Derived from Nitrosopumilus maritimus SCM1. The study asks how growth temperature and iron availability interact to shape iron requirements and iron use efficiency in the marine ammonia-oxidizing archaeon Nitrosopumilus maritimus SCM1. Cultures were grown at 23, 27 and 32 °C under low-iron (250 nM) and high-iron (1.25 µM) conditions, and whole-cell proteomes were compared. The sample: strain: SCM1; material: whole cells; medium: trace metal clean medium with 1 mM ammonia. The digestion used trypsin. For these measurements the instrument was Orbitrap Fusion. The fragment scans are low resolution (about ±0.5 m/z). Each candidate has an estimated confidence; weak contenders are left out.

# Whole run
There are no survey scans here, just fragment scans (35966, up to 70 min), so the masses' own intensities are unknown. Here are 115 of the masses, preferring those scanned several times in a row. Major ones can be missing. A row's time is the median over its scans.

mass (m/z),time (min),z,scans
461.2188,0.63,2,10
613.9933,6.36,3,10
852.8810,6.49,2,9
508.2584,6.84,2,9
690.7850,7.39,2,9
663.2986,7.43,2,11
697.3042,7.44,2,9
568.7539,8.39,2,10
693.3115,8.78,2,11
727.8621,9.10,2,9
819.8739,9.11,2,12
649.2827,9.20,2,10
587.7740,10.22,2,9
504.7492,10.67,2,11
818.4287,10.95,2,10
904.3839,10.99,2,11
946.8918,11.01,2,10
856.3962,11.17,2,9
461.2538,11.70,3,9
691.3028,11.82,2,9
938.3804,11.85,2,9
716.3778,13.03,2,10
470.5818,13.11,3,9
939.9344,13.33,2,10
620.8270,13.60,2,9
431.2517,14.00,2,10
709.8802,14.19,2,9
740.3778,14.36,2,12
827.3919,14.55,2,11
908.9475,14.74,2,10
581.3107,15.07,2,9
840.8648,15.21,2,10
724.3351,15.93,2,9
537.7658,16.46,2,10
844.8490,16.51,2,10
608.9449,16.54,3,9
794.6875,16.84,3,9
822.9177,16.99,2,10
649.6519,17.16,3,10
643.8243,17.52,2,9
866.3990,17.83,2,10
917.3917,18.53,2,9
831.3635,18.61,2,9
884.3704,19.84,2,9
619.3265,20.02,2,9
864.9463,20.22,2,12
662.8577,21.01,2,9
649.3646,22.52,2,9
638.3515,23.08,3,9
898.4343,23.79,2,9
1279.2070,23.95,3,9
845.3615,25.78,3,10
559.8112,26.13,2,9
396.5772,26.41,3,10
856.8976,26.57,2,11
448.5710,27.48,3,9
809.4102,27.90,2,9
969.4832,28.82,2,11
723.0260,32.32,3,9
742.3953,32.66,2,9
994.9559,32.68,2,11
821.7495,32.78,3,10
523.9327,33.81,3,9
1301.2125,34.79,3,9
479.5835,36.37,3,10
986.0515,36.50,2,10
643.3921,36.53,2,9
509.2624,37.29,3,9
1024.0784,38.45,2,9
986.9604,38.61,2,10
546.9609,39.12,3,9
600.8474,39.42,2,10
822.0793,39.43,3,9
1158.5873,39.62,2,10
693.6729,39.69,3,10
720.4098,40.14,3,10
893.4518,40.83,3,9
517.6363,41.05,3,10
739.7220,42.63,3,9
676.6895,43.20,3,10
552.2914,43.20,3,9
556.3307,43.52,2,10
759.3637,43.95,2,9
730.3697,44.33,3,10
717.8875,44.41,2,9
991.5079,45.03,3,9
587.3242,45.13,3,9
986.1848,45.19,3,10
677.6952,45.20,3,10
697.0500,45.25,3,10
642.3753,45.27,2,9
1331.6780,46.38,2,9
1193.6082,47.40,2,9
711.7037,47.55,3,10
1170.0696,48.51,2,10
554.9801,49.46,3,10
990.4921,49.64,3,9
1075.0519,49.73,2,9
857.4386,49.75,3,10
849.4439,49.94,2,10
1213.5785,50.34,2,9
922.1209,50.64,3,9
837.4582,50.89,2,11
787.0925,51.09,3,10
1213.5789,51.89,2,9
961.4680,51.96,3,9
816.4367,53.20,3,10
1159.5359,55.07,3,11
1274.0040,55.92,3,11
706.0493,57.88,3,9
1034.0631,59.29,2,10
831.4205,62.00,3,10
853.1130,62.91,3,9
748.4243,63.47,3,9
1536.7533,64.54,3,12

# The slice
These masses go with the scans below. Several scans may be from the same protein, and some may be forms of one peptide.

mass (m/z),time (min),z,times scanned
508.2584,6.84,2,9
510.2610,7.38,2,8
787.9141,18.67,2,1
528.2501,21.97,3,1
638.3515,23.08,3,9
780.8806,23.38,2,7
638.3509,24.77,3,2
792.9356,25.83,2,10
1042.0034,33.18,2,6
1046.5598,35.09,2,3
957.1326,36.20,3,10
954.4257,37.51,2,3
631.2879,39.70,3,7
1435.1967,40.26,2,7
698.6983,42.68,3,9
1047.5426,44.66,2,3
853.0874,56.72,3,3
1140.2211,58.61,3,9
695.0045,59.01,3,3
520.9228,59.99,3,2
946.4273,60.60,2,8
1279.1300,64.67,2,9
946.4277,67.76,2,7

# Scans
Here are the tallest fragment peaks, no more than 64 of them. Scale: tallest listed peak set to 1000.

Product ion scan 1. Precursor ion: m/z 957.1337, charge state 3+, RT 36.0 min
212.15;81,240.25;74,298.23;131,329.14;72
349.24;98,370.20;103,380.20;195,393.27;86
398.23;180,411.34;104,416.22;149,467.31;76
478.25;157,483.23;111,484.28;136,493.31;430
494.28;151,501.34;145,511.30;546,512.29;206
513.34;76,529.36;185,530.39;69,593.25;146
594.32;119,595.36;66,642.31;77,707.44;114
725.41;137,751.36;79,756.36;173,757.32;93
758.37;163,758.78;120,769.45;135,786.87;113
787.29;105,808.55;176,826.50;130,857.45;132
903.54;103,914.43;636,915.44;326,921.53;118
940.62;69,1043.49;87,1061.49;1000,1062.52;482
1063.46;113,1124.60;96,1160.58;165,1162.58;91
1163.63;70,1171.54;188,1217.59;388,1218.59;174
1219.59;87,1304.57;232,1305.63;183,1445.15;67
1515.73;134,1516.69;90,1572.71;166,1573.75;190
Annotated peaks:
| m/z | ion |
|---|---|
| 349.24 | y3 |
| 478.25 | y4 |
| 593.25 | y5 |
| 756.36 | y6 |
| 857.45 | y7 |
| 914.43 | y8 |
| 1061.49 | y9 |
| 1160.58 | y10 |
| 1217.59 | y11 |
| 1304.57 | y12 |
| 1515.73 | y14 |
| 758.37 | y14++ |
| 1572.71 | y15 |
| 786.87 | y15++ |
| 1171.54 | y22++ |
| 329.14 | b4 |
| 416.22 | b5 |
| 529.36 | b6 |
| 725.41 | b8 |
| 826.50 | b9 |
| 1043.49 | y9-H2O |
| 398.23 | b5-H2O |
| 511.30 | b6-H2O |
| 707.44 | b8-H2O |
| 808.55 | b9-H2O |
| 921.53 | b10-H2O |
| 501.34 | a6 |
| 512.29 | b6-H2O iso1 |
| 530.39 | b6 iso1 |
| 757.32 | y6 iso1 |
| 1062.52 | y9 iso1 |
| 1218.59 | y11 iso1 |
| 1305.63 | y12 iso1 |
| 1516.69 | y14 iso1 |
| 1573.75 | y15 iso1 |
Possible sequences:
- LGTGSIPVTITEQGPNSGVFGTYDESDK: 99%

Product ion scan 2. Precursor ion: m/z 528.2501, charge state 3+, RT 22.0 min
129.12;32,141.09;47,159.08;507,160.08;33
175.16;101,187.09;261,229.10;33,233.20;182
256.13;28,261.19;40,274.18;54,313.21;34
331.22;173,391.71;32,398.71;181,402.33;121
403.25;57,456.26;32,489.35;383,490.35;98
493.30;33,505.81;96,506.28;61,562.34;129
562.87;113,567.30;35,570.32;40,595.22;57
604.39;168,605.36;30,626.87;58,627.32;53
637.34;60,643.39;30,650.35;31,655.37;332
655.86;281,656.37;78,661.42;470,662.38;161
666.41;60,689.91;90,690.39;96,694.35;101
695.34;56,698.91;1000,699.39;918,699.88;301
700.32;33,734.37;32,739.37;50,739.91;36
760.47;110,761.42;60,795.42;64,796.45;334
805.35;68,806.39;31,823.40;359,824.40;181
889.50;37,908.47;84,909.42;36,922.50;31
Annotated peaks:
| m/z | ion |
|---|---|
| 175.16 | y1 |
| 402.33 | y4 |
| 489.35 | y5 |
| 604.39 | y6 |
| 661.42 | y7 |
| 760.47 | y8 |
| 456.26 | y9++ |
| 505.81 | y10++ |
| 562.34 | y11++ |
| 698.91 | y14++ |
| 734.37 | y15++ |
| 187.09 | b2 |
| 823.40 | b8 |
| 922.50 | b9 |
| 643.39 | y7-H2O |
| 689.91 | y14-H2O++ |
| 256.13 | b3-H2O |
| 805.35 | b8-H2O |
| 159.08 | a2 |
| 331.22 | b4 or y3 |
| 655.37 | y13++ or b14++ |
| 605.36 | y6 iso1 |
| 662.38 | y7 iso1 |
| 761.42 | y8 iso1 |
| 806.39 | b8-H2O iso1 |
| 824.40 | b8 iso1 |
Possible sequences:
- DASGEIVEVGDSAGVR and a sodium ion in place of a proton (+21.982 Da), position not fixed by the fragments: 90%

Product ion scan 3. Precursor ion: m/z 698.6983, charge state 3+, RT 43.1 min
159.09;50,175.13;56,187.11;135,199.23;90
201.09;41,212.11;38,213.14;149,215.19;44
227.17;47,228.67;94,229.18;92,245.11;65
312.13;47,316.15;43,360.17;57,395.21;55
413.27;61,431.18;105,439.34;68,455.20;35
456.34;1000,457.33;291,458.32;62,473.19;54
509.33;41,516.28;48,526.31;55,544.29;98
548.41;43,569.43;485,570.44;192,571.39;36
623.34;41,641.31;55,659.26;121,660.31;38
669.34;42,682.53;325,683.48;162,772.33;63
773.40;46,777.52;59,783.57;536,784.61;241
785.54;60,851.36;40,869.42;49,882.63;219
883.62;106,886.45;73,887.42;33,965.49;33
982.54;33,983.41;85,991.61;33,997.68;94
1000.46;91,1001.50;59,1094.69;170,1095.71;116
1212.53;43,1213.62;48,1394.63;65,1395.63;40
Annotated peaks:
| m/z | ion |
|---|---|
| 175.13 | y1 |
| 456.34 | y4 |
| 228.67 | y4++ |
| 569.43 | y5 |
| 682.53 | y6 |
| 783.57 | y7 |
| 882.63 | y8 |
| 997.68 | y9 |
| 1094.69 | y10 |
| 187.11 | b2 |
| 316.15 | b3 |
| 431.18 | b4 |
| 544.29 | b5 |
| 659.26 | b6 |
| 772.33 | b7 |
| 886.45 | b8 |
| 1000.46 | b9 |
| 1212.53 | b11 |
| 439.34 | y4-NH3 |
| 413.27 | b4-H2O |
| 526.31 | b5-H2O |
| 641.31 | b6-H2O |
| 869.42 | b8-NH3 |
| 982.54 | b9-H2O |
| 983.41 | b9-NH3 |
| 1394.63 | b13-H2O |
| 159.09 | a2 |
| 516.28 | a5 |
| 457.33 | y4 iso1 |
| 570.44 | y5 iso1 |
| 660.31 | b6 iso1 |
| 683.48 | y6 iso1 |
| 784.61 | y7 iso1 |
| 883.62 | y8 iso1 |
| 887.42 | b8 iso1 |
| 1001.50 | b9 iso1 |
| 1095.71 | y10 iso1 |
Possible sequences:
- ADEDLDLNNPDVTLIPALR: 99%

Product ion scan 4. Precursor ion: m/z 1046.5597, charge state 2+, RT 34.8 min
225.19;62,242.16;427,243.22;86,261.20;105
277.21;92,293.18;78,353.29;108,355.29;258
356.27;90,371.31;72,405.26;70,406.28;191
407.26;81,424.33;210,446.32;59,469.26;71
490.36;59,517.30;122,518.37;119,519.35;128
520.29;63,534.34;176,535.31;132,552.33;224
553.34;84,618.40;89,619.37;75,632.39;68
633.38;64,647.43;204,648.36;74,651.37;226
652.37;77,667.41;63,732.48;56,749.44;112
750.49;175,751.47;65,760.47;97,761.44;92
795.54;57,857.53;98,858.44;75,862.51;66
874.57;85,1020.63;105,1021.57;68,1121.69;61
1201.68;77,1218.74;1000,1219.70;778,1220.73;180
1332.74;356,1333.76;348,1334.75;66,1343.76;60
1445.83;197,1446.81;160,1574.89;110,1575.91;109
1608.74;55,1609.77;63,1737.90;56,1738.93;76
Annotated peaks:
| m/z | ion |
|---|---|
| 261.20 | y2 |
| 424.33 | y3 |
| 552.33 | y4 |
| 651.37 | y5 |
| 750.49 | y6 |
| 1020.63 | y9 |
| 1121.69 | y10 |
| 1218.74 | y11 |
| 1332.74 | y12 |
| 1445.83 | y13 |
| 1574.89 | y14 |
| 1737.90 | y15 |
| 242.16 | b2 |
| 355.29 | b3 |
| 518.37 | b4 |
| 647.43 | b5 |
| 760.47 | b6 |
| 874.57 | b7 |
| 406.28 | y3-H2O |
| 534.34 | y4-H2O |
| 1201.68 | y11-NH3 |
| 225.19 | b2-NH3 |
| 857.53 | b7-NH3 |
| 490.36 | a4 |
| 356.27 | b3 iso1 |
| 553.34 | y4 iso1 |
| 648.36 | b5 iso1 |
| 652.37 | y5 iso1 |
| 751.47 | y6 iso1 |
| 1021.57 | y9 iso1 |
| 1219.70 | y11 iso1 |
| 1333.76 | y12 iso1 |
| 1446.81 | y13 iso1 |
| 1575.91 | y14 iso1 |
Possible sequences:
- IQLYELNPTGNVVVQYNK: 99%

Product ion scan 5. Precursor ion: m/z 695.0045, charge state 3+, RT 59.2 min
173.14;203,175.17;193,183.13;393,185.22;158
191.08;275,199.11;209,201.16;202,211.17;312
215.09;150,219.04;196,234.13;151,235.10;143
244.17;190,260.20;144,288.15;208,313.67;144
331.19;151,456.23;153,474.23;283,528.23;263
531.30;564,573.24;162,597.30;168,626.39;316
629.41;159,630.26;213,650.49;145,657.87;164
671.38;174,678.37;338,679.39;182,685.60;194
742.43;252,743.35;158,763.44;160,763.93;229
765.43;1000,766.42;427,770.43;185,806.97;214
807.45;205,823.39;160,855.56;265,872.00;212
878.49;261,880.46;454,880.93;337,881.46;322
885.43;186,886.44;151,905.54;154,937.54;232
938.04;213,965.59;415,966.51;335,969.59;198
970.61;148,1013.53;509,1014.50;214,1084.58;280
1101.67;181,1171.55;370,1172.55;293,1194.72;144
Annotated peaks:
| m/z | ion |
|---|---|
| 175.17 | y1 |
| 531.30 | y5 |
| 678.37 | y6 |
| 765.43 | y7 |
| 878.49 | y8 |
| 965.59 | y9 |
| 1194.72 | y11 |
| 173.14 | b2 |
| 288.15 | b3 |
| 573.24 | b6 |
| 630.26 | b7 |
| 215.09 | y2-NH3 |
| 770.43 | b9-H2O |
| 260.20 | a3 |
| 456.23 | b5-H2O or y4-H2O |
| 474.23 | y4 or b5 |
| 679.39 | y6 iso1 |
| 766.42 | y7 iso1 |
Possible sequences:
- ATDDAVGSATTQSLSFGELGR: 99%

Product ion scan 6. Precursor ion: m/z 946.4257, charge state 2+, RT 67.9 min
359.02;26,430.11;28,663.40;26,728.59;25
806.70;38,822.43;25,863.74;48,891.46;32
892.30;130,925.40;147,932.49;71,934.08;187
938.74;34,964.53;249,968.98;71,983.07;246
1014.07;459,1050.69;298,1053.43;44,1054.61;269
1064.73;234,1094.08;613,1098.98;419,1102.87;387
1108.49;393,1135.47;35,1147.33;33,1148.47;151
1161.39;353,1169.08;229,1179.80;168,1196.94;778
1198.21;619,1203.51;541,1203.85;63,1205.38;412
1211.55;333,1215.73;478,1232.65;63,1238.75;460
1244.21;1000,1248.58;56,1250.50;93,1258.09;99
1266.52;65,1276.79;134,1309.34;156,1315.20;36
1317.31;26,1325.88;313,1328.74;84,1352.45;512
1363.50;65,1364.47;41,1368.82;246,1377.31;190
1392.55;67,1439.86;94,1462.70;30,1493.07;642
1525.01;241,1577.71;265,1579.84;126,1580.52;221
Annotated peaks:
| m/z | ion |
|---|---|
| 728.59 | y6 |
| 891.46 | y7 |
| 1248.58 | y10 |
| 1363.50 | y11 |
| 1462.70 | y12 |
| 359.02 | b3 |
| 430.11 | b4 |
| 822.43 | y14-H2O++ |
| 1147.33 | b10-NH3 |
| 1203.51 | b11-H2O |
| 1364.47 | y11 iso1 |
Possible sequences:
- MVQAVDGNWYGYFADR: 90%

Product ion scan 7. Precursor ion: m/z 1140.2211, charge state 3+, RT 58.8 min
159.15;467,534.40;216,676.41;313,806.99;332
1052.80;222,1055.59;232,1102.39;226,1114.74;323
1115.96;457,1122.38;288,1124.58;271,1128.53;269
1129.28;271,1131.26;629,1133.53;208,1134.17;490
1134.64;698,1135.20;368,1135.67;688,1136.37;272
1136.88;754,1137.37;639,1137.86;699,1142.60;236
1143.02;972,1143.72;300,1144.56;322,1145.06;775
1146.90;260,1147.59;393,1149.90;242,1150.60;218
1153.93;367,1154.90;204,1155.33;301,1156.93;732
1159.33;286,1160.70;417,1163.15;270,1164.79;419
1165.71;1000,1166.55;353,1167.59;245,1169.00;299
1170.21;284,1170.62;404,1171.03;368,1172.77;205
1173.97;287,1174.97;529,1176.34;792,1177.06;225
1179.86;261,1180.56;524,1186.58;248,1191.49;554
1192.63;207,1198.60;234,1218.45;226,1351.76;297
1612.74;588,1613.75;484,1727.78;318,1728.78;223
Annotated peaks:
| m/z | ion |
|---|---|
| 534.40 | y5 |
| 1055.59 | y9 |
| 1170.62 | y10 |
| 1612.74 | y14 |
| 806.99 | y14++ |
| 1727.78 | y15 |
| 1052.80 | b10 |
| 1165.71 | b11 |
| 1351.76 | b12 |
| 676.41 | b12++ |
| 1147.59 | b11-H2O |
| 1134.64 | precursor-H2O+++ |
| 159.15 | imm W |
| 1166.55 | b11 iso1 |
| 1613.75 | y14 iso1 |
| 1728.78 | y15 iso1 |
Possible sequences:
- VSQVHATITDLWLNIDPTDEDSWTFATNTK: 90%

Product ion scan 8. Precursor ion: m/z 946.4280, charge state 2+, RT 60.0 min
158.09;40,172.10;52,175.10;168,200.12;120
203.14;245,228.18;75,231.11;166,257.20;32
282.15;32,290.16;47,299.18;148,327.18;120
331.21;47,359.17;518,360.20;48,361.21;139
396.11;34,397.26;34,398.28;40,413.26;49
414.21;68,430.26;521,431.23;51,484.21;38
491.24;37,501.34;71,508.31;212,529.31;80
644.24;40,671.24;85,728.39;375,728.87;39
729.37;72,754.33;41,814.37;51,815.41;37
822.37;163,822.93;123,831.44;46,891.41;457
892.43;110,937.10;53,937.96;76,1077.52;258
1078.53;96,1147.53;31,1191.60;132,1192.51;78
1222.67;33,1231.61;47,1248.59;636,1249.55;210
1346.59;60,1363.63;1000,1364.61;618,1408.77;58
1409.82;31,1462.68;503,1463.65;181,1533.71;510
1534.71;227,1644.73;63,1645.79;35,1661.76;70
Same precursor as scan 6, but 8 min earlier. Shared peaks include scan 6's b3, b4, y6, y7, y10, y11 and y12.
Annotated peaks:
| m/z | ion |
|---|---|
| 175.10 | y1 |
| 290.16 | y2 |
| 361.21 | y3 |
| 508.31 | y4 |
| 671.24 | y5 |
| 728.39 | y6 |
| 891.41 | y7 |
| 1077.52 | y8 |
| 1191.60 | y9 |
| 1248.59 | y10 |
| 1363.63 | y11 |
| 1462.68 | y12 |
| 1533.71 | y13 |
| 1661.76 | y14 |
| 831.44 | y14++ |
| 231.11 | b2 |
| 359.17 | b3 |
| 430.26 | b4 |
| 529.31 | b5 |
| 644.24 | b6 |
| 815.41 | b8 |
| 158.09 | y1-NH3 |
| 491.24 | y4-NH3 |
| 1231.61 | y10-NH3 |
| 1346.59 | y11-NH3 |
| 1644.73 | y14-NH3 |
| 822.37 | y14-H2O++ |
| 413.26 | b4-NH3 |
| 1147.53 | b10-NH3 |
| 203.14 | a2 |
| 331.21 | a3 |
| 501.34 | a5 |
| 360.20 | b3 iso1 |
| 431.23 | b4 iso1 |
| 892.43 | y7 iso1 |
| 1078.53 | y8 iso1 |
| 1192.51 | y9 iso1 |
| 1249.55 | y10 iso1 |
| 1364.61 | y11 iso1 |
| 1463.65 | y12 iso1 |
| 1534.71 | y13 iso1 |
| 1645.79 | y14-NH3 iso1 |
Possible sequences:
- MVQAVDGNWYGYFADR: 99%

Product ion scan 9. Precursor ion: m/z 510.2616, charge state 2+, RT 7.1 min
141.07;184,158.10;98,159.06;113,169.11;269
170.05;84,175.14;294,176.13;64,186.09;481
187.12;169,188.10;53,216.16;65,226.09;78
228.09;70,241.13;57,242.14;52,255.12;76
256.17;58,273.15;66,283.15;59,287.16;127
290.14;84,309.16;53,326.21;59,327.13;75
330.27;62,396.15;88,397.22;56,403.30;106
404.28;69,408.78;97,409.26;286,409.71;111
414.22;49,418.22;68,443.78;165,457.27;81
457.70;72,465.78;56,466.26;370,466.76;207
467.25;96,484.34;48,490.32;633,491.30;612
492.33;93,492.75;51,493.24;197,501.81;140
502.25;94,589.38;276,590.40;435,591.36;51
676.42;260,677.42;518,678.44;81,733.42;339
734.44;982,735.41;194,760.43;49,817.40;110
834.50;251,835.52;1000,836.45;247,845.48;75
Annotated peaks:
| m/z | ion |
|---|---|
| 175.14 | y1 |
| 290.14 | y2 |
| 403.30 | y3 |
| 490.32 | y4 |
| 589.38 | y5 |
| 676.42 | y6 |
| 733.42 | y7 |
| 834.50 | y8 |
| 186.09 | b2 |
| 287.16 | b3 |
| 845.48 | b9 |
| 273.15 | y2-NH3 |
| 169.11 | b2-NH3 |
| 326.21 | b4-H2O |
| 327.13 | b4-NH3 |
| 414.22 | b5-NH3 |
| 158.10 | a2 or y1-NH3 |
| 817.40 | y8-NH3 or a9 |
Possible sequences:
- ANTGSVSLDR: 99%

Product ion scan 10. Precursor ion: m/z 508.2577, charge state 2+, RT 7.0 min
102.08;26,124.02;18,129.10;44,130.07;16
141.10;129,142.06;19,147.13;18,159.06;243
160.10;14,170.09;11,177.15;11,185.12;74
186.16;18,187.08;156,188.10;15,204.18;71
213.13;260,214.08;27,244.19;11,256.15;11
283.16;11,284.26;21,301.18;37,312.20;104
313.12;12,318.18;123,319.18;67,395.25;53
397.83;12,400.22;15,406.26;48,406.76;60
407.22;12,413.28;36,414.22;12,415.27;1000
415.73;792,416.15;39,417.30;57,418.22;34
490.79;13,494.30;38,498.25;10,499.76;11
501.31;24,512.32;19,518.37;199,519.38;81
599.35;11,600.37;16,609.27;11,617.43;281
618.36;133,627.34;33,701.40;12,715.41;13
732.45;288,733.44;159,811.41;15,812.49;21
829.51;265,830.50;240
Annotated peaks:
| m/z | ion |
|---|---|
| 204.18 | y2 |
| 318.18 | y3 |
| 417.30 | y4 |
| 518.37 | y5 |
| 617.43 | y6 |
| 732.45 | y7 |
| 829.51 | y8 |
| 415.27 | y8++ |
| 187.08 | b2 |
| 284.26 | b3 |
| 129.10 | y1-H2O |
| 301.18 | y3-NH3 |
| 501.31 | y5-NH3 |
| 406.26 | y8-H2O++ |
| 159.06 | a2 |
| 519.38 | y5 iso1 |
| 618.36 | y6 iso1 |
| 733.44 | y7 iso1 |
Possible sequences:
- GEPDVTVNGK: 99%

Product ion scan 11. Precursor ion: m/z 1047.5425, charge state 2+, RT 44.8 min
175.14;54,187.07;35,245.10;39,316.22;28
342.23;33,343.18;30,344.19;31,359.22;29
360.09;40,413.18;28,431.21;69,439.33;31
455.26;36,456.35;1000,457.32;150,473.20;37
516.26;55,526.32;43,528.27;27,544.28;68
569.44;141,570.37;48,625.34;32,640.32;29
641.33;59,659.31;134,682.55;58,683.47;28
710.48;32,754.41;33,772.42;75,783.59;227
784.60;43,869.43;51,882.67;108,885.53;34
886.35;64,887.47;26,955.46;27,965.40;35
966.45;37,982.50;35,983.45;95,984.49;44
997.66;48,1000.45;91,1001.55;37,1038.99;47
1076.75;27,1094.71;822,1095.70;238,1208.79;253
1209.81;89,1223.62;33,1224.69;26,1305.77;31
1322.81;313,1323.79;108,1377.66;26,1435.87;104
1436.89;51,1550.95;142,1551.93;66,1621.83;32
The same neutral mass as scan 3, at another charge, but 2 min later. Recurring here: that scan's y1, y4, y5, y6, y7, y8, y9 and y10.
Annotated peaks:
| m/z | ion |
|---|---|
| 175.14 | y1 |
| 359.22 | y3 |
| 456.35 | y4 |
| 569.44 | y5 |
| 682.55 | y6 |
| 783.59 | y7 |
| 882.67 | y8 |
| 997.66 | y9 |
| 1094.71 | y10 |
| 1208.79 | y11 |
| 1322.81 | y12 |
| 1435.87 | y13 |
| 1550.95 | y14 |
| 187.07 | b2 |
| 316.22 | b3 |
| 431.21 | b4 |
| 544.28 | b5 |
| 659.31 | b6 |
| 772.42 | b7 |
| 886.35 | b8 |
| 1000.45 | b9 |
| 342.23 | y3-NH3 |
| 439.33 | y4-NH3 |
| 1076.75 | y10-H2O |
| 1305.77 | y12-NH3 |
| 413.18 | b4-H2O |
| 526.32 | b5-H2O |
| 641.33 | b6-H2O |
| 754.41 | b7-H2O |
| 869.43 | b8-NH3 |
| 982.50 | b9-H2O |
| 983.45 | b9-NH3 |
| 1621.83 | b15-NH3 |
| 516.26 | a5 |
| 457.32 | y4 iso1 |
| 570.37 | y5 iso1 |
| 683.47 | y6 iso1 |
| 784.60 | y7 iso1 |
| 887.47 | b8 iso1 |
| 984.49 | b9-NH3 iso1 |
| 1001.55 | b9 iso1 |
| 1095.70 | y10 iso1 |
| 1209.81 | y11 iso1 |
| 1323.79 | y12 iso1 |
| 1436.89 | y13 iso1 |
| 1551.93 | y14 iso1 |
Possible sequences:
- ADEDLDLNNPDVTLIPALR: 99%

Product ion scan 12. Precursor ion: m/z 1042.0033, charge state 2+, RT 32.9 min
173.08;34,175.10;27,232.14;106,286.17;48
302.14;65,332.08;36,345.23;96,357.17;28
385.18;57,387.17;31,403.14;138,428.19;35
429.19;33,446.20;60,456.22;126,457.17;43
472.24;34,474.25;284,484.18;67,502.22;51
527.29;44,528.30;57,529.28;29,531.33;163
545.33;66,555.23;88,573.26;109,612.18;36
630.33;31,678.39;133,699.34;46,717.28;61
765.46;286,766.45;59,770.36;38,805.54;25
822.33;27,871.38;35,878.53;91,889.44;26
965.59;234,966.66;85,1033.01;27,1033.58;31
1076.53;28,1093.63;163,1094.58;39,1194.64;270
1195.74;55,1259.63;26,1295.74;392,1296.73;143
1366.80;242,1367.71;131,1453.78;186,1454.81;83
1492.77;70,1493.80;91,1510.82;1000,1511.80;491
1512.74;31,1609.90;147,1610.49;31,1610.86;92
Same neutral mass as scan 5, in a different charge state, but 26 min earlier. Recurring here: scan 5's b7, y1, y5, y6, y7, y8, y9 and y11.
Annotated peaks:
| m/z | ion |
|---|---|
| 175.10 | y1 |
| 232.14 | y2 |
| 345.23 | y3 |
| 531.33 | y5 |
| 678.39 | y6 |
| 765.46 | y7 |
| 878.53 | y8 |
| 965.59 | y9 |
| 1093.63 | y10 |
| 1194.64 | y11 |
| 1295.74 | y12 |
| 1366.80 | y13 |
| 1453.78 | y14 |
| 1510.82 | y15 |
| 1609.90 | y16 |
| 805.54 | y16++ |
| 173.08 | b2 |
| 403.14 | b4 |
| 573.26 | b6 |
| 630.33 | b7 |
| 717.28 | b8 |
| 889.44 | b10 |
| 1076.53 | y10-NH3 |
| 1492.77 | y15-H2O |
| 1493.80 | y15-NH3 |
| 385.18 | b4-H2O |
| 456.22 | b5-H2O |
| 555.23 | b6-H2O |
| 612.18 | b7-H2O |
| 699.34 | b8-H2O |
| 770.36 | b9-H2O |
| 871.38 | b10-H2O |
| 446.20 | a5 |
| 545.33 | a6 |
| 474.25 | b5 or y4 |
| 1033.01 | precursor-H2O++ |
| 457.17 | b5-H2O iso1 |
| 766.45 | y7 iso1 |
| 966.66 | y9 iso1 |
| 1094.58 | y10 iso1 |
| 1195.74 | y11 iso1 |
| 1296.73 | y12 iso1 |
| 1367.71 | y13 iso1 |
| 1454.81 | y14 iso1 |
| 1511.80 | y15 iso1 |
Possible sequences:
- ATDDAVGSATTQSLSFGELGR: 99%

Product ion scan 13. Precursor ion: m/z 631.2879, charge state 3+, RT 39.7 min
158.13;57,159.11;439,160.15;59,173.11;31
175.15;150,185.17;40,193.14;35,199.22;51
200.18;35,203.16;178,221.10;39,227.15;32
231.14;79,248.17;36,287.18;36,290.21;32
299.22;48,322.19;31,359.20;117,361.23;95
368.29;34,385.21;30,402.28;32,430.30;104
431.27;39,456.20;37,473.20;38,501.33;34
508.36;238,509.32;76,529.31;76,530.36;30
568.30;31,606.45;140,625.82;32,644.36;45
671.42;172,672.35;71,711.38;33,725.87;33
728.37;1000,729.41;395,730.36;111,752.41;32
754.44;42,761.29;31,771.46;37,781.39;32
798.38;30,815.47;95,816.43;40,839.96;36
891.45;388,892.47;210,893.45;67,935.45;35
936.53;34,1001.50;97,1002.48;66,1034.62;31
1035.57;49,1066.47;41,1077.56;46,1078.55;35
Same neutral mass as scan 8, in a different charge state, but 20 min earlier. Recurring here: scan 8's y1, y2, y3, y4, y5, y6, y7 and y8.
Annotated peaks:
| m/z | ion |
|---|---|
| 175.15 | y1 |
| 290.21 | y2 |
| 361.23 | y3 |
| 508.36 | y4 |
| 671.42 | y5 |
| 728.37 | y6 |
| 891.45 | y7 |
| 1077.56 | y8 |
| 231.14 | b2 |
| 359.20 | b3 |
| 430.30 | b4 |
| 529.31 | b5 |
| 644.36 | b6 |
| 815.47 | b8 |
| 1001.50 | b9 |
| 158.13 | y1-NH3 |
| 711.38 | y6-NH3 |
| 798.38 | b8-NH3 |
| 203.16 | a2 |
| 402.28 | a4 |
| 159.11 | imm W |
| 431.27 | b4 iso1 |
| 509.32 | y4 iso1 |
| 530.36 | b5 iso1 |
| 672.35 | y5 iso1 |
| 729.41 | y6 iso1 |
| 816.43 | b8 iso1 |
| 892.47 | y7 iso1 |
| 1002.48 | b9 iso1 |
| 1078.55 | y8 iso1 |
Possible sequences:
- MVQAVDGNWYGYFADR: 99%

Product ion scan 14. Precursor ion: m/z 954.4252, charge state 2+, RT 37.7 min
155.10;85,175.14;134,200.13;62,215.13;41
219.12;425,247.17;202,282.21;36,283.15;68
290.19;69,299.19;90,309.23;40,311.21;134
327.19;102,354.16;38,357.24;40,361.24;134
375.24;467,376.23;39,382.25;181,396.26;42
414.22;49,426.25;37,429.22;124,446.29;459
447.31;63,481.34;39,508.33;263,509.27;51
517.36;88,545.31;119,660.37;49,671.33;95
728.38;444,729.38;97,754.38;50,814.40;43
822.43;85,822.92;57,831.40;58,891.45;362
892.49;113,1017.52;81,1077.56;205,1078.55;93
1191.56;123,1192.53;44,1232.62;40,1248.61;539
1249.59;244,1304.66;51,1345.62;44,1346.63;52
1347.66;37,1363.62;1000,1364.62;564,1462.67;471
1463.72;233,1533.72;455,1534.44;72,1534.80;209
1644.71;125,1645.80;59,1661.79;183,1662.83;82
Against scan 13, the neutral mass is about 15.99 Da heavier. The peaks in common include scan 13's y1, y2, y3, y4, y5, y6, y7 and y8. Moved by the same mass: scan 13's b2 to 247.17, b3 to 375.24, b4 to 446.29, b5 to 545.31, b6 to 660.37.
Annotated peaks:
| m/z | ion |
|---|---|
| 175.14 | y1 |
| 290.19 | y2 |
| 361.24 | y3 |
| 508.33 | y4 |
| 671.33 | y5 |
| 728.38 | y6 |
| 891.45 | y7 |
| 1077.56 | y8 |
| 1191.56 | y9 |
| 1248.61 | y10 |
| 1363.62 | y11 |
| 1462.67 | y12 |
| 1533.72 | y13 |
| 1661.79 | y14 |
| 247.17 | b2 |
| 375.24 | b3 |
| 446.29 | b4 |
| 545.31 | b5 |
| 660.37 | b6 |
| 831.40 | b8 |
| 1017.52 | b9 |
| 1345.62 | y11-H2O |
| 1346.63 | y11-NH3 |
| 1644.71 | y14-NH3 |
| 822.43 | y14-H2O++ |
| 357.24 | b3-H2O |
| 429.22 | b4-NH3 |
| 814.40 | b8-NH3 |
| 219.12 | a2 |
| 517.36 | a5 |
| 376.23 | b3 iso1 |
| 447.31 | b4 iso1 |
| 509.27 | y4 iso1 |
| 729.38 | y6 iso1 |
| 892.49 | y7 iso1 |
| 1078.55 | y8 iso1 |
| 1192.53 | y9 iso1 |
| 1249.59 | y10 iso1 |
| 1347.66 | y11-NH3 iso1 |
| 1364.62 | y11 iso1 |
| 1463.72 | y12 iso1 |
| 1645.80 | y14-NH3 iso1 |
| 1662.83 | y14 iso1 |
Possible sequences:
- M[Oxidation]VQAVDGNWYGYFADR: 99%

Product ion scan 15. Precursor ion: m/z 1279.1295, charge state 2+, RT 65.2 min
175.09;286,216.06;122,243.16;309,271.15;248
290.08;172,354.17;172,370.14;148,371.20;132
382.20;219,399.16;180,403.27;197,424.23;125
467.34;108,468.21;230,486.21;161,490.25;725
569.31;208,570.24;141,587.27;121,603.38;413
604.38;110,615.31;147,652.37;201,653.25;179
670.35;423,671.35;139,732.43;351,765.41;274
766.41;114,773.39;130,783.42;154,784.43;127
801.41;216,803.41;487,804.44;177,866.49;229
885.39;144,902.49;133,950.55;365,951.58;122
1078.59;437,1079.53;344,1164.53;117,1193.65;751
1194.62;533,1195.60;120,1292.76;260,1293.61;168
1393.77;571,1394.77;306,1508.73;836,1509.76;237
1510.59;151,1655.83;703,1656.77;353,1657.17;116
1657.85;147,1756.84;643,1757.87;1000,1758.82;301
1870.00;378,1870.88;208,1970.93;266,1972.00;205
Annotated peaks:
| m/z | ion |
|---|---|
| 175.09 | y1 |
| 290.08 | y2 |
| 403.27 | y3 |
| 490.25 | y4 |
| 603.38 | y5 |
| 732.43 | y6 |
| 803.41 | y7 |
| 950.55 | y8 |
| 1078.59 | y9 |
| 1193.65 | y10 |
| 1292.76 | y11 |
| 1393.77 | y12 |
| 1508.73 | y13 |
| 1655.83 | y14 |
| 1756.84 | y15 |
| 1870.00 | y16 |
| 1970.93 | y17 |
| 271.15 | b4 |
| 399.16 | b5 |
| 486.21 | b6 |
| 587.27 | b7 |
| 801.41 | b9 |
| 902.49 | b10 |
| 1164.53 | b12 |
| 382.20 | b5-NH3 |
| 468.21 | b6-H2O |
| 569.31 | b7-H2O |
| 670.35 | b8-H2O |
| 783.42 | b9-H2O |
| 885.39 | b10-NH3 |
| 243.16 | a4 |
| 773.39 | a9 |
| 604.38 | y5 iso1 |
| 804.44 | y7 iso1 |
| 951.58 | y8 iso1 |
| 1079.53 | y9 iso1 |
| 1194.62 | y10 iso1 |
| 1293.61 | y11 iso1 |
| 1394.77 | y12 iso1 |
| 1509.76 | y13 iso1 |
| 1656.77 | y14 iso1 |
| 1870.88 | y16 iso1 |
| 1972.00 | y17 iso1 |
Possible sequences:
- GGGVQSTTLTFDTVDQFAELSLDR: 99%

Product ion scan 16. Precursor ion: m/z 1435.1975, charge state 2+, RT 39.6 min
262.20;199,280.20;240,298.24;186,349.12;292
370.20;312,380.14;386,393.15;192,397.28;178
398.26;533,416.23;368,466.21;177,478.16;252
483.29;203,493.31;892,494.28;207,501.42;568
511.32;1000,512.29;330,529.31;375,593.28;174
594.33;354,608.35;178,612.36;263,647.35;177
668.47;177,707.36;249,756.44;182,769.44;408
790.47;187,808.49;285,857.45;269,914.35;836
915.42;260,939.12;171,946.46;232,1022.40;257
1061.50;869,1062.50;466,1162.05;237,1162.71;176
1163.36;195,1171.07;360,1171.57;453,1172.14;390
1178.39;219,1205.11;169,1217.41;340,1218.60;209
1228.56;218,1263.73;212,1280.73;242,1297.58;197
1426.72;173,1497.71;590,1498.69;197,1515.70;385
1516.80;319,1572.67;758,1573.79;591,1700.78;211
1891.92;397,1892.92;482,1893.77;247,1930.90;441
The same neutral mass as scan 1, in a different charge state, but 4 min later. The peaks in common include scan 1's y6, y7, y8, y9, y11, y14, y15 and y22++.
Annotated peaks:
| m/z | ion |
|---|---|
| 262.20 | y2 |
| 349.12 | y3 |
| 478.16 | y4 |
| 593.28 | y5 |
| 756.44 | y6 |
| 857.45 | y7 |
| 914.35 | y8 |
| 1061.50 | y9 |
| 1217.41 | y11 |
| 1515.70 | y14 |
| 1572.67 | y15 |
| 1700.78 | y16 |
| 1930.90 | y18 |
| 1022.40 | y19++ |
| 1171.07 | y22++ |
| 416.23 | b5 |
| 529.31 | b6 |
| 1297.58 | b13 |
| 1162.05 | y22-H2O++ |
| 398.26 | b5-H2O |
| 511.32 | b6-H2O |
| 608.35 | b7-H2O |
| 707.36 | b8-H2O |
| 808.49 | b9-H2O |
| 1280.73 | b13-NH3 |
| 512.29 | b6-H2O iso1 |
| 1062.50 | y9 iso1 |
| 1218.60 | y11 iso1 |
| 1516.80 | y14 iso1 |
| 1573.79 | y15 iso1 |
Possible sequences:
- LGTGSIPVTITEQGPNSGVFGTYDESDK: 99%

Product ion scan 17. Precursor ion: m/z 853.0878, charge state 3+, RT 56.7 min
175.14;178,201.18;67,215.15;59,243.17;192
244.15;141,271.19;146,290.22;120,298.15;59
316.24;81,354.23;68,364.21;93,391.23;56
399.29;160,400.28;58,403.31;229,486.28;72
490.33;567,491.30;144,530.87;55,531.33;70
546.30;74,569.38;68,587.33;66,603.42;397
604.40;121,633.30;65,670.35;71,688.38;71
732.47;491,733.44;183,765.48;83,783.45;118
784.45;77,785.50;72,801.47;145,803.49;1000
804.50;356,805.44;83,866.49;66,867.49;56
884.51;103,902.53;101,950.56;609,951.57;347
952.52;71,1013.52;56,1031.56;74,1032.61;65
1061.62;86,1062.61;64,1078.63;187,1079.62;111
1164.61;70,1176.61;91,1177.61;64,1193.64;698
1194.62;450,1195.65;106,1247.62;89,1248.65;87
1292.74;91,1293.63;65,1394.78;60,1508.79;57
The same neutral mass as scan 15, in a different charge state, but 8 min earlier. The peaks in common include scan 15's y5, y6, y7, y8, y9, y10, y11 and y13.
Annotated peaks:
| m/z | ion |
|---|---|
| 175.14 | y1 |
| 290.22 | y2 |
| 403.31 | y3 |
| 490.33 | y4 |
| 603.42 | y5 |
| 732.47 | y6 |
| 803.49 | y7 |
| 950.56 | y8 |
| 1078.63 | y9 |
| 1193.64 | y10 |
| 1292.74 | y11 |
| 1508.79 | y13 |
| 271.19 | b4 |
| 399.29 | b5 |
| 486.28 | b6 |
| 587.33 | b7 |
| 688.38 | b8 |
| 801.47 | b9 |
| 902.53 | b10 |
| 1164.61 | b12 |
| 633.30 | b13++ |
| 1061.62 | y9-NH3 |
| 1176.61 | y10-NH3 |
| 569.38 | b7-H2O |
| 670.35 | b8-H2O |
| 783.45 | b9-H2O |
| 884.51 | b10-H2O |
| 1031.56 | b11-H2O |
| 1247.62 | b13-H2O |
| 243.17 | a4 |
| 400.28 | b5 iso1 |
| 491.30 | y4 iso1 |
| 604.40 | y5 iso1 |
| 733.44 | y6 iso1 |
| 951.57 | y8 iso1 |
| 1062.61 | y9-NH3 iso1 |
| 1079.62 | y9 iso1 |
| 1177.61 | y10-NH3 iso1 |
| 1194.62 | y10 iso1 |
| 1248.65 | b13-H2O iso1 |
| 1293.63 | y11 iso1 |
Possible sequences:
- GGGVQSTTLTFDTVDQFAELSLDR: 99%

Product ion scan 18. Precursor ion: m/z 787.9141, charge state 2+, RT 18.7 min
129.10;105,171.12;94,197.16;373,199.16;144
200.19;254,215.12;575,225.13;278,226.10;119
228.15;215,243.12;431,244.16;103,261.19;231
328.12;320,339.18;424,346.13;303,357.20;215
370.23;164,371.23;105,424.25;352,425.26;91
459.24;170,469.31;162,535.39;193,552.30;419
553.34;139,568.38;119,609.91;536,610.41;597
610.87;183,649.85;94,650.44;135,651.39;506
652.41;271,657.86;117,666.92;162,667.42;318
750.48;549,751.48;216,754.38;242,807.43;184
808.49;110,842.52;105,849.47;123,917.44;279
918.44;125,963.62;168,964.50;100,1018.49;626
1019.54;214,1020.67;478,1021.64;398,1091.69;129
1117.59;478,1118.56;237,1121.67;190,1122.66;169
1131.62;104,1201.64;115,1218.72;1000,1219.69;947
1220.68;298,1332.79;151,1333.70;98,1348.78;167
Against scan 4, the neutral mass is about 517.29 Da lighter. The peaks in common include that scan's y3, y4, y5, y6, y9, y10, y11 and y12. Shifted by that mass: that scan's b6 to 243.12 (b2 here), b7 to 357.20 (b3 here).
Annotated peaks:
| m/z | ion |
|---|---|
| 261.19 | y2 |
| 424.25 | y3 |
| 552.30 | y4 |
| 651.39 | y5 |
| 750.48 | y6 |
| 849.47 | y7 |
| 963.62 | y8 |
| 1020.67 | y9 |
| 1121.67 | y10 |
| 1218.72 | y11 |
| 609.91 | y11++ |
| 1332.79 | y12 |
| 666.92 | y12++ |
| 243.12 | b2 |
| 357.20 | b3 |
| 129.10 | y1-H2O |
| 1201.64 | y11-NH3 |
| 225.13 | b2-H2O |
| 339.18 | b3-H2O |
| 807.43 | b8-H2O |
| 215.12 | a2 |
| 425.26 | y3 iso1 |
| 553.34 | y4 iso1 |
| 652.41 | y5 iso1 |
| 751.48 | y6 iso1 |
| 808.49 | b8-H2O iso1 |
| 964.50 | y8 iso1 |
| 1122.66 | y10 iso1 |
| 1219.69 | y11 iso1 |
| 1333.70 | y12 iso1 |
Possible sequences:
- ELNPTGNVVVQYNK: 99%

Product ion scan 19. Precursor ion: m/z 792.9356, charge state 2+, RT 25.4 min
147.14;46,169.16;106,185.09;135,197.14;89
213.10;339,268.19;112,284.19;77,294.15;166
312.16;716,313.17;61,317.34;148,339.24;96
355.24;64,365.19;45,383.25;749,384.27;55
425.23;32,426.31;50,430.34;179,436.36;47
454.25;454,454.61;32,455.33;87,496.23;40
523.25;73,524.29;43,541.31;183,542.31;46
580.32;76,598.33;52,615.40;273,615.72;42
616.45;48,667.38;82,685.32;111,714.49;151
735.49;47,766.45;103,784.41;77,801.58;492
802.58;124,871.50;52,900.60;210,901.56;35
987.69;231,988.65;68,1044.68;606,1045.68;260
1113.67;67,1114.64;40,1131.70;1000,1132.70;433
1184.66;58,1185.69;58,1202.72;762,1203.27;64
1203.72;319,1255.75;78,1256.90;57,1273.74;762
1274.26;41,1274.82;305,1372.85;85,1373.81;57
Annotated peaks:
| m/z | ion |
|---|---|
| 147.14 | y1 |
| 317.34 | y3 |
| 430.34 | y4 |
| 615.40 | y6 |
| 714.49 | y7 |
| 801.58 | y8 |
| 900.60 | y9 |
| 987.69 | y10 |
| 1044.68 | y11 |
| 1131.70 | y12 |
| 1202.72 | y13 |
| 1273.74 | y14 |
| 1372.85 | y15 |
| 735.49 | y16++ |
| 213.10 | b2 |
| 312.16 | b3 |
| 383.25 | b4 |
| 454.25 | b5 |
| 541.31 | b6 |
| 598.33 | b7 |
| 685.32 | b8 |
| 784.41 | b9 |
| 871.50 | b10 |
| 1113.67 | y12-H2O |
| 1184.66 | y13-H2O |
| 1255.75 | y14-H2O |
| 294.15 | b3-H2O |
| 365.19 | b4-H2O |
| 436.36 | b5-H2O |
| 523.25 | b6-H2O |
| 580.32 | b7-H2O |
| 667.38 | b8-H2O |
| 766.45 | b9-H2O |
| 185.09 | a2 |
| 284.19 | a3 |
| 355.24 | a4 |
| 426.31 | a5 |
| 384.27 | b4 iso1 |
| 542.31 | b6 iso1 |
| 802.58 | y8 iso1 |
| 901.56 | y9 iso1 |
| 988.65 | y10 iso1 |
| 1045.68 | y11 iso1 |
| 1132.70 | y12 iso1 |
| 1256.90 | y14-H2O iso1 |
| 1373.81 | y15 iso1 |
Possible sequences:
- DPVAASGSVSVGQIGLK: 99%

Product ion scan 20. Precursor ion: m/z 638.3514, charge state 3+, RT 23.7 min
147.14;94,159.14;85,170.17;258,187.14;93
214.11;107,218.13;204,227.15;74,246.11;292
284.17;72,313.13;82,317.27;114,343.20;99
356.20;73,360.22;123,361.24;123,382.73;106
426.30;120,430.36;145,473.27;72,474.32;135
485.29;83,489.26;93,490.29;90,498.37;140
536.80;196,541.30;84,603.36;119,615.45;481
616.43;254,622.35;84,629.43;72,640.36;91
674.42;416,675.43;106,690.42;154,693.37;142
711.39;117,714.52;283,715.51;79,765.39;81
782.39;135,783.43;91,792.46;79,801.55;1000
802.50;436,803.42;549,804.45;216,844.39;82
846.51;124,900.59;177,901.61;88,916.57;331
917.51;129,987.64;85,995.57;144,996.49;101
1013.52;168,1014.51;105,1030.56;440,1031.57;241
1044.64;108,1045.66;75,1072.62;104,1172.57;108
Compared with scan 19, the neutral mass is about 328.18 Da heavier. Recurring here: scan 19's y3, y4, y6, y7, y8, y9, y10 and y11. Moved by the same mass: scan 19's b2 to 541.30 (b5 here), b3 to 640.36 (b6 here), b4 to 711.39 (b7 here), b5 to 782.39 (b8 here), b8 to 1013.52 (b11 here).
Annotated peaks:
| m/z | ion |
|---|---|
| 147.14 | y1 |
| 317.27 | y3 |
| 159.14 | y3++ |
| 430.36 | y4 |
| 615.45 | y6 |
| 714.52 | y7 |
| 801.55 | y8 |
| 900.59 | y9 |
| 987.64 | y10 |
| 1044.64 | y11 |
| 541.30 | b5 |
| 640.36 | b6 |
| 711.39 | b7 |
| 356.20 | b7++ |
| 782.39 | b8 |
| 1013.52 | b11 |
| 426.30 | b4-H2O |
| 622.35 | b6-H2O |
| 693.37 | b7-H2O |
| 765.39 | b8-NH3 |
| 995.57 | b11-H2O |
| 498.37 | b11-H2O++ |
| 616.43 | y6 iso1 |
| 715.51 | y7 iso1 |
| 802.50 | y8 iso1 |
| 901.61 | y9 iso1 |
| 996.49 | b11-H2O iso1 |
| 1014.51 | b11 iso1 |
| 1045.66 | y11 iso1 |
Possible sequences:
- EAKDPVAASGSVSVGQIGLK: 99%

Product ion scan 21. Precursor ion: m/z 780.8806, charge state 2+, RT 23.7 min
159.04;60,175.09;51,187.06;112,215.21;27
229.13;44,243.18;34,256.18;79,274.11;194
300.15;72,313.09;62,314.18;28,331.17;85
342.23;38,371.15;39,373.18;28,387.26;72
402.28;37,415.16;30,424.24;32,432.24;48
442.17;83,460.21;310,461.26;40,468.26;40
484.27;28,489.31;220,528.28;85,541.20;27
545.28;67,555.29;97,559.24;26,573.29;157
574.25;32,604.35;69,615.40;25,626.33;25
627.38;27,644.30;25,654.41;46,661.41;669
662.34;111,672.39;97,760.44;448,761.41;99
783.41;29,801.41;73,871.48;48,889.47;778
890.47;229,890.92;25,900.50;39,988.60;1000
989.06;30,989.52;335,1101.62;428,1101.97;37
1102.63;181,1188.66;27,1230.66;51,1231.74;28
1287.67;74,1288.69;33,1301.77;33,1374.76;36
Relative to scan 2, this peptide measures about 21.98 Da lighter. The peaks in common include that scan's b2, y1, y4, y5, y6, y7 and y8. Shifted by that mass: scan 2's b8 to 801.41, b9 to 900.50.
Annotated peaks:
| m/z | ion |
|---|---|
| 175.09 | y1 |
| 402.28 | y4 |
| 489.31 | y5 |
| 604.35 | y6 |
| 661.41 | y7 |
| 760.44 | y8 |
| 889.47 | y9 |
| 988.60 | y10 |
| 1101.62 | y11 |
| 1374.76 | y14 |
| 187.06 | b2 |
| 274.11 | b3 |
| 460.21 | b5 |
| 573.29 | b6 |
| 672.39 | b7 |
| 801.41 | b8 |
| 900.50 | b9 |
| 871.48 | y9-H2O |
| 313.09 | b4-H2O |
| 442.17 | b5-H2O |
| 555.29 | b6-H2O |
| 654.41 | b7-H2O |
| 783.41 | b8-H2O |
| 159.04 | a2 |
| 432.24 | a5 |
| 545.28 | a6 |
| 331.17 | b4 or y3 |
| 461.26 | b5 iso1 |
| 574.25 | b6 iso1 |
| 662.34 | y7 iso1 |
| 761.41 | y8 iso1 |
| 890.47 | y9 iso1 |
Possible sequences:
- DASGEIVEVGDSAGVR: 98%

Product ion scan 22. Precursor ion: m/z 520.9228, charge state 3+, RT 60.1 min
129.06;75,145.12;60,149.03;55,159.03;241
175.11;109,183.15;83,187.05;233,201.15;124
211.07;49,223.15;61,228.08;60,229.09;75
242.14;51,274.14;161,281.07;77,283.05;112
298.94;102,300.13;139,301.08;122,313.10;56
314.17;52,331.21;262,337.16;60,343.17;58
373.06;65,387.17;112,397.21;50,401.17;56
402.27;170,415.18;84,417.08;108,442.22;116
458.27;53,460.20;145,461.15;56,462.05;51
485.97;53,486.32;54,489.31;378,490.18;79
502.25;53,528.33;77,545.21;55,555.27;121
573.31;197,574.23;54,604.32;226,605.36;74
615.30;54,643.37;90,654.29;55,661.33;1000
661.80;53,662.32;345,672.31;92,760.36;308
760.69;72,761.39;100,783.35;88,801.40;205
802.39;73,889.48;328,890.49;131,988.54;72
The same neutral mass as scan 21, in a different charge state, but 36 min later. The peaks in common include that scan's y1, y4, y5, y6, y7, y8, y9 and y10.
Annotated peaks:
| m/z | ion |
|---|---|
| 175.11 | y1 |
| 402.27 | y4 |
| 489.31 | y5 |
| 604.32 | y6 |
| 661.33 | y7 |
| 760.36 | y8 |
| 889.48 | y9 |
| 988.54 | y10 |
| 187.05 | b2 |
| 460.20 | b5 |
| 573.31 | b6 |
| 672.31 | b7 |
| 801.40 | b8 |
| 401.17 | b8++ |
| 643.37 | y7-H2O |
| 313.10 | b4-H2O |
| 555.27 | b6-H2O |
| 654.29 | b7-H2O |
| 783.35 | b8-H2O |
| 159.03 | a2 |
| 274.14 | b3 or y2 |
| 331.21 | y3 or b4 |
| 461.15 | b5 iso1 |
| 490.18 | y5 iso1 |
| 574.23 | b6 iso1 |
| 605.36 | y6 iso1 |
| 802.39 | b8 iso1 |
| 890.49 | y9 iso1 |
Possible sequences:
- DASGEIVEVGDSAGVR: 99%

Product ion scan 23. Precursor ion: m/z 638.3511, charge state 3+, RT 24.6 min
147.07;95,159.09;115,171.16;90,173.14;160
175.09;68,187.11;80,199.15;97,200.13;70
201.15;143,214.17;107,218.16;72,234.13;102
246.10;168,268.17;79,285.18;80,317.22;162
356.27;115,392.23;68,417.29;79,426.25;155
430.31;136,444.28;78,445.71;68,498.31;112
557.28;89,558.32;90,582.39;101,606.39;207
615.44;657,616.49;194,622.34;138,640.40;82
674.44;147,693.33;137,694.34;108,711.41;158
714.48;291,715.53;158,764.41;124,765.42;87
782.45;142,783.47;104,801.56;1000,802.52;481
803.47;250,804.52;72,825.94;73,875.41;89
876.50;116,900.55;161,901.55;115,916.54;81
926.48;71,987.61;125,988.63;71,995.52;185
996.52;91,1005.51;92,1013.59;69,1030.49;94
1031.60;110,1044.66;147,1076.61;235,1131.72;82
Same precursor as scan 20. Recurring here: scan 20's y3, y4, y6, y7, y8, y9, y10 and y11.
Annotated peaks:
| m/z | ion |
|---|---|
| 147.07 | y1 |
| 317.22 | y3 |
| 430.31 | y4 |
| 558.32 | y5 |
| 615.44 | y6 |
| 714.48 | y7 |
| 801.56 | y8 |
| 900.55 | y9 |
| 987.61 | y10 |
| 1044.66 | y11 |
| 1131.72 | y12 |
| 201.15 | b2 |
| 444.28 | b4 |
| 640.40 | b6 |
| 711.41 | b7 |
| 356.27 | b7++ |
| 782.45 | b8 |
| 926.48 | b10 |
| 1013.59 | b11 |
| 426.25 | b4-H2O |
| 622.34 | b6-H2O |
| 693.33 | b7-H2O |
| 764.41 | b8-H2O |
| 995.52 | b11-H2O |
| 498.31 | b11-H2O++ |
| 173.14 | a2 |
| 557.28 | b12++ or y12-H2O++ |
| 616.49 | y6 iso1 |
| 715.53 | y7 iso1 |
| 802.52 | y8 iso1 |
| 901.55 | y9 iso1 |
| 988.63 | y10 iso1 |
| 996.52 | b11-H2O iso1 |
Possible sequences:
- EAKDPVAASGSVSVGQIGLK: 99%

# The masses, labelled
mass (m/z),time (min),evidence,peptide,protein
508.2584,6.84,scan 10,GEPDVTVNGK,Uncharacterized protein (A9A4Y9)
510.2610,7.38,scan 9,ANTGSVSLDR,Uncharacterized protein (A9A4Y9)
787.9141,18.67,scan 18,ELNPTGNVVVQYNK,Uncharacterized protein (A9A4Y9)
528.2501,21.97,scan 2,DASGEIVEVGDSAGVR with a sodium ion in place of a proton (+21.982 Da) (unlocalised),Uncharacterized protein (A9A4Y9)
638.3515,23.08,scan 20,EAKDPVAASGSVSVGQIGLK,Uncharacterized protein (A9A4Y9)
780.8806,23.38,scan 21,DASGEIVEVGDSAGVR,Uncharacterized protein (A9A4Y9)
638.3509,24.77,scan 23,EAKDPVAASGSVSVGQIGLK,Uncharacterized protein (A9A4Y9)
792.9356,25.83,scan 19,DPVAASGSVSVGQIGLK,Uncharacterized protein (A9A4Y9)
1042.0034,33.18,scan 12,ATDDAVGSATTQSLSFGELGR,Uncharacterized protein (A9A4Y9)
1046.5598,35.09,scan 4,IQLYELNPTGNVVVQYNK,Uncharacterized protein (A9A4Y9)
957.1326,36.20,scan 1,LGTGSIPVTITEQGPNSGVFGTYDESDK,Uncharacterized protein (A9A4Y9)
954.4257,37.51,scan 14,M[Oxidation]VQAVDGNWYGYFADR,Uncharacterized protein (A9A4Y9)
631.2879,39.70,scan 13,MVQAVDGNWYGYFADR,Uncharacterized protein (A9A4Y9)
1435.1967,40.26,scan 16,LGTGSIPVTITEQGPNSGVFGTYDESDK,Uncharacterized protein (A9A4Y9)
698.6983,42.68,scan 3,ADEDLDLNNPDVTLIPALR,Uncharacterized protein (A9A4Y9)
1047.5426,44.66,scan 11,ADEDLDLNNPDVTLIPALR,Uncharacterized protein (A9A4Y9)
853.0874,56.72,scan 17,GGGVQSTTLTFDTVDQFAELSLDR,Uncharacterized protein (A9A4Y9)
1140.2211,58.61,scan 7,VSQVHATITDLWLNIDPTDEDSWTFATNTK,Uncharacterized protein (A9A4Y9)
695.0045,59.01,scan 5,ATDDAVGSATTQSLSFGELGR,Uncharacterized protein (A9A4Y9)
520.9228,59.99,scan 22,DASGEIVEVGDSAGVR,Uncharacterized protein (A9A4Y9)
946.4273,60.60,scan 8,MVQAVDGNWYGYFADR,Uncharacterized protein (A9A4Y9)
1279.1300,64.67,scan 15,GGGVQSTTLTFDTVDQFAELSLDR,Uncharacterized protein (A9A4Y9)
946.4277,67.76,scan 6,MVQAVDGNWYGYFADR,Uncharacterized protein (A9A4Y9)

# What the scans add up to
- Scans 1, 2, 3, 4, 5, 6, 7, 8, 9, 10, 11, 12, 13, 14, 15, 16, 17, 18, 19, 20, 21, 22 and 23: 13 peptides of Uncharacterized protein (Nmar_1547, A9A4Y9). These scans cover residues 77-86, 90-105, 196-215, 228-269, 275-304, 397-424, 489-507, 871-891 and 995-1020 of its 1734 residues.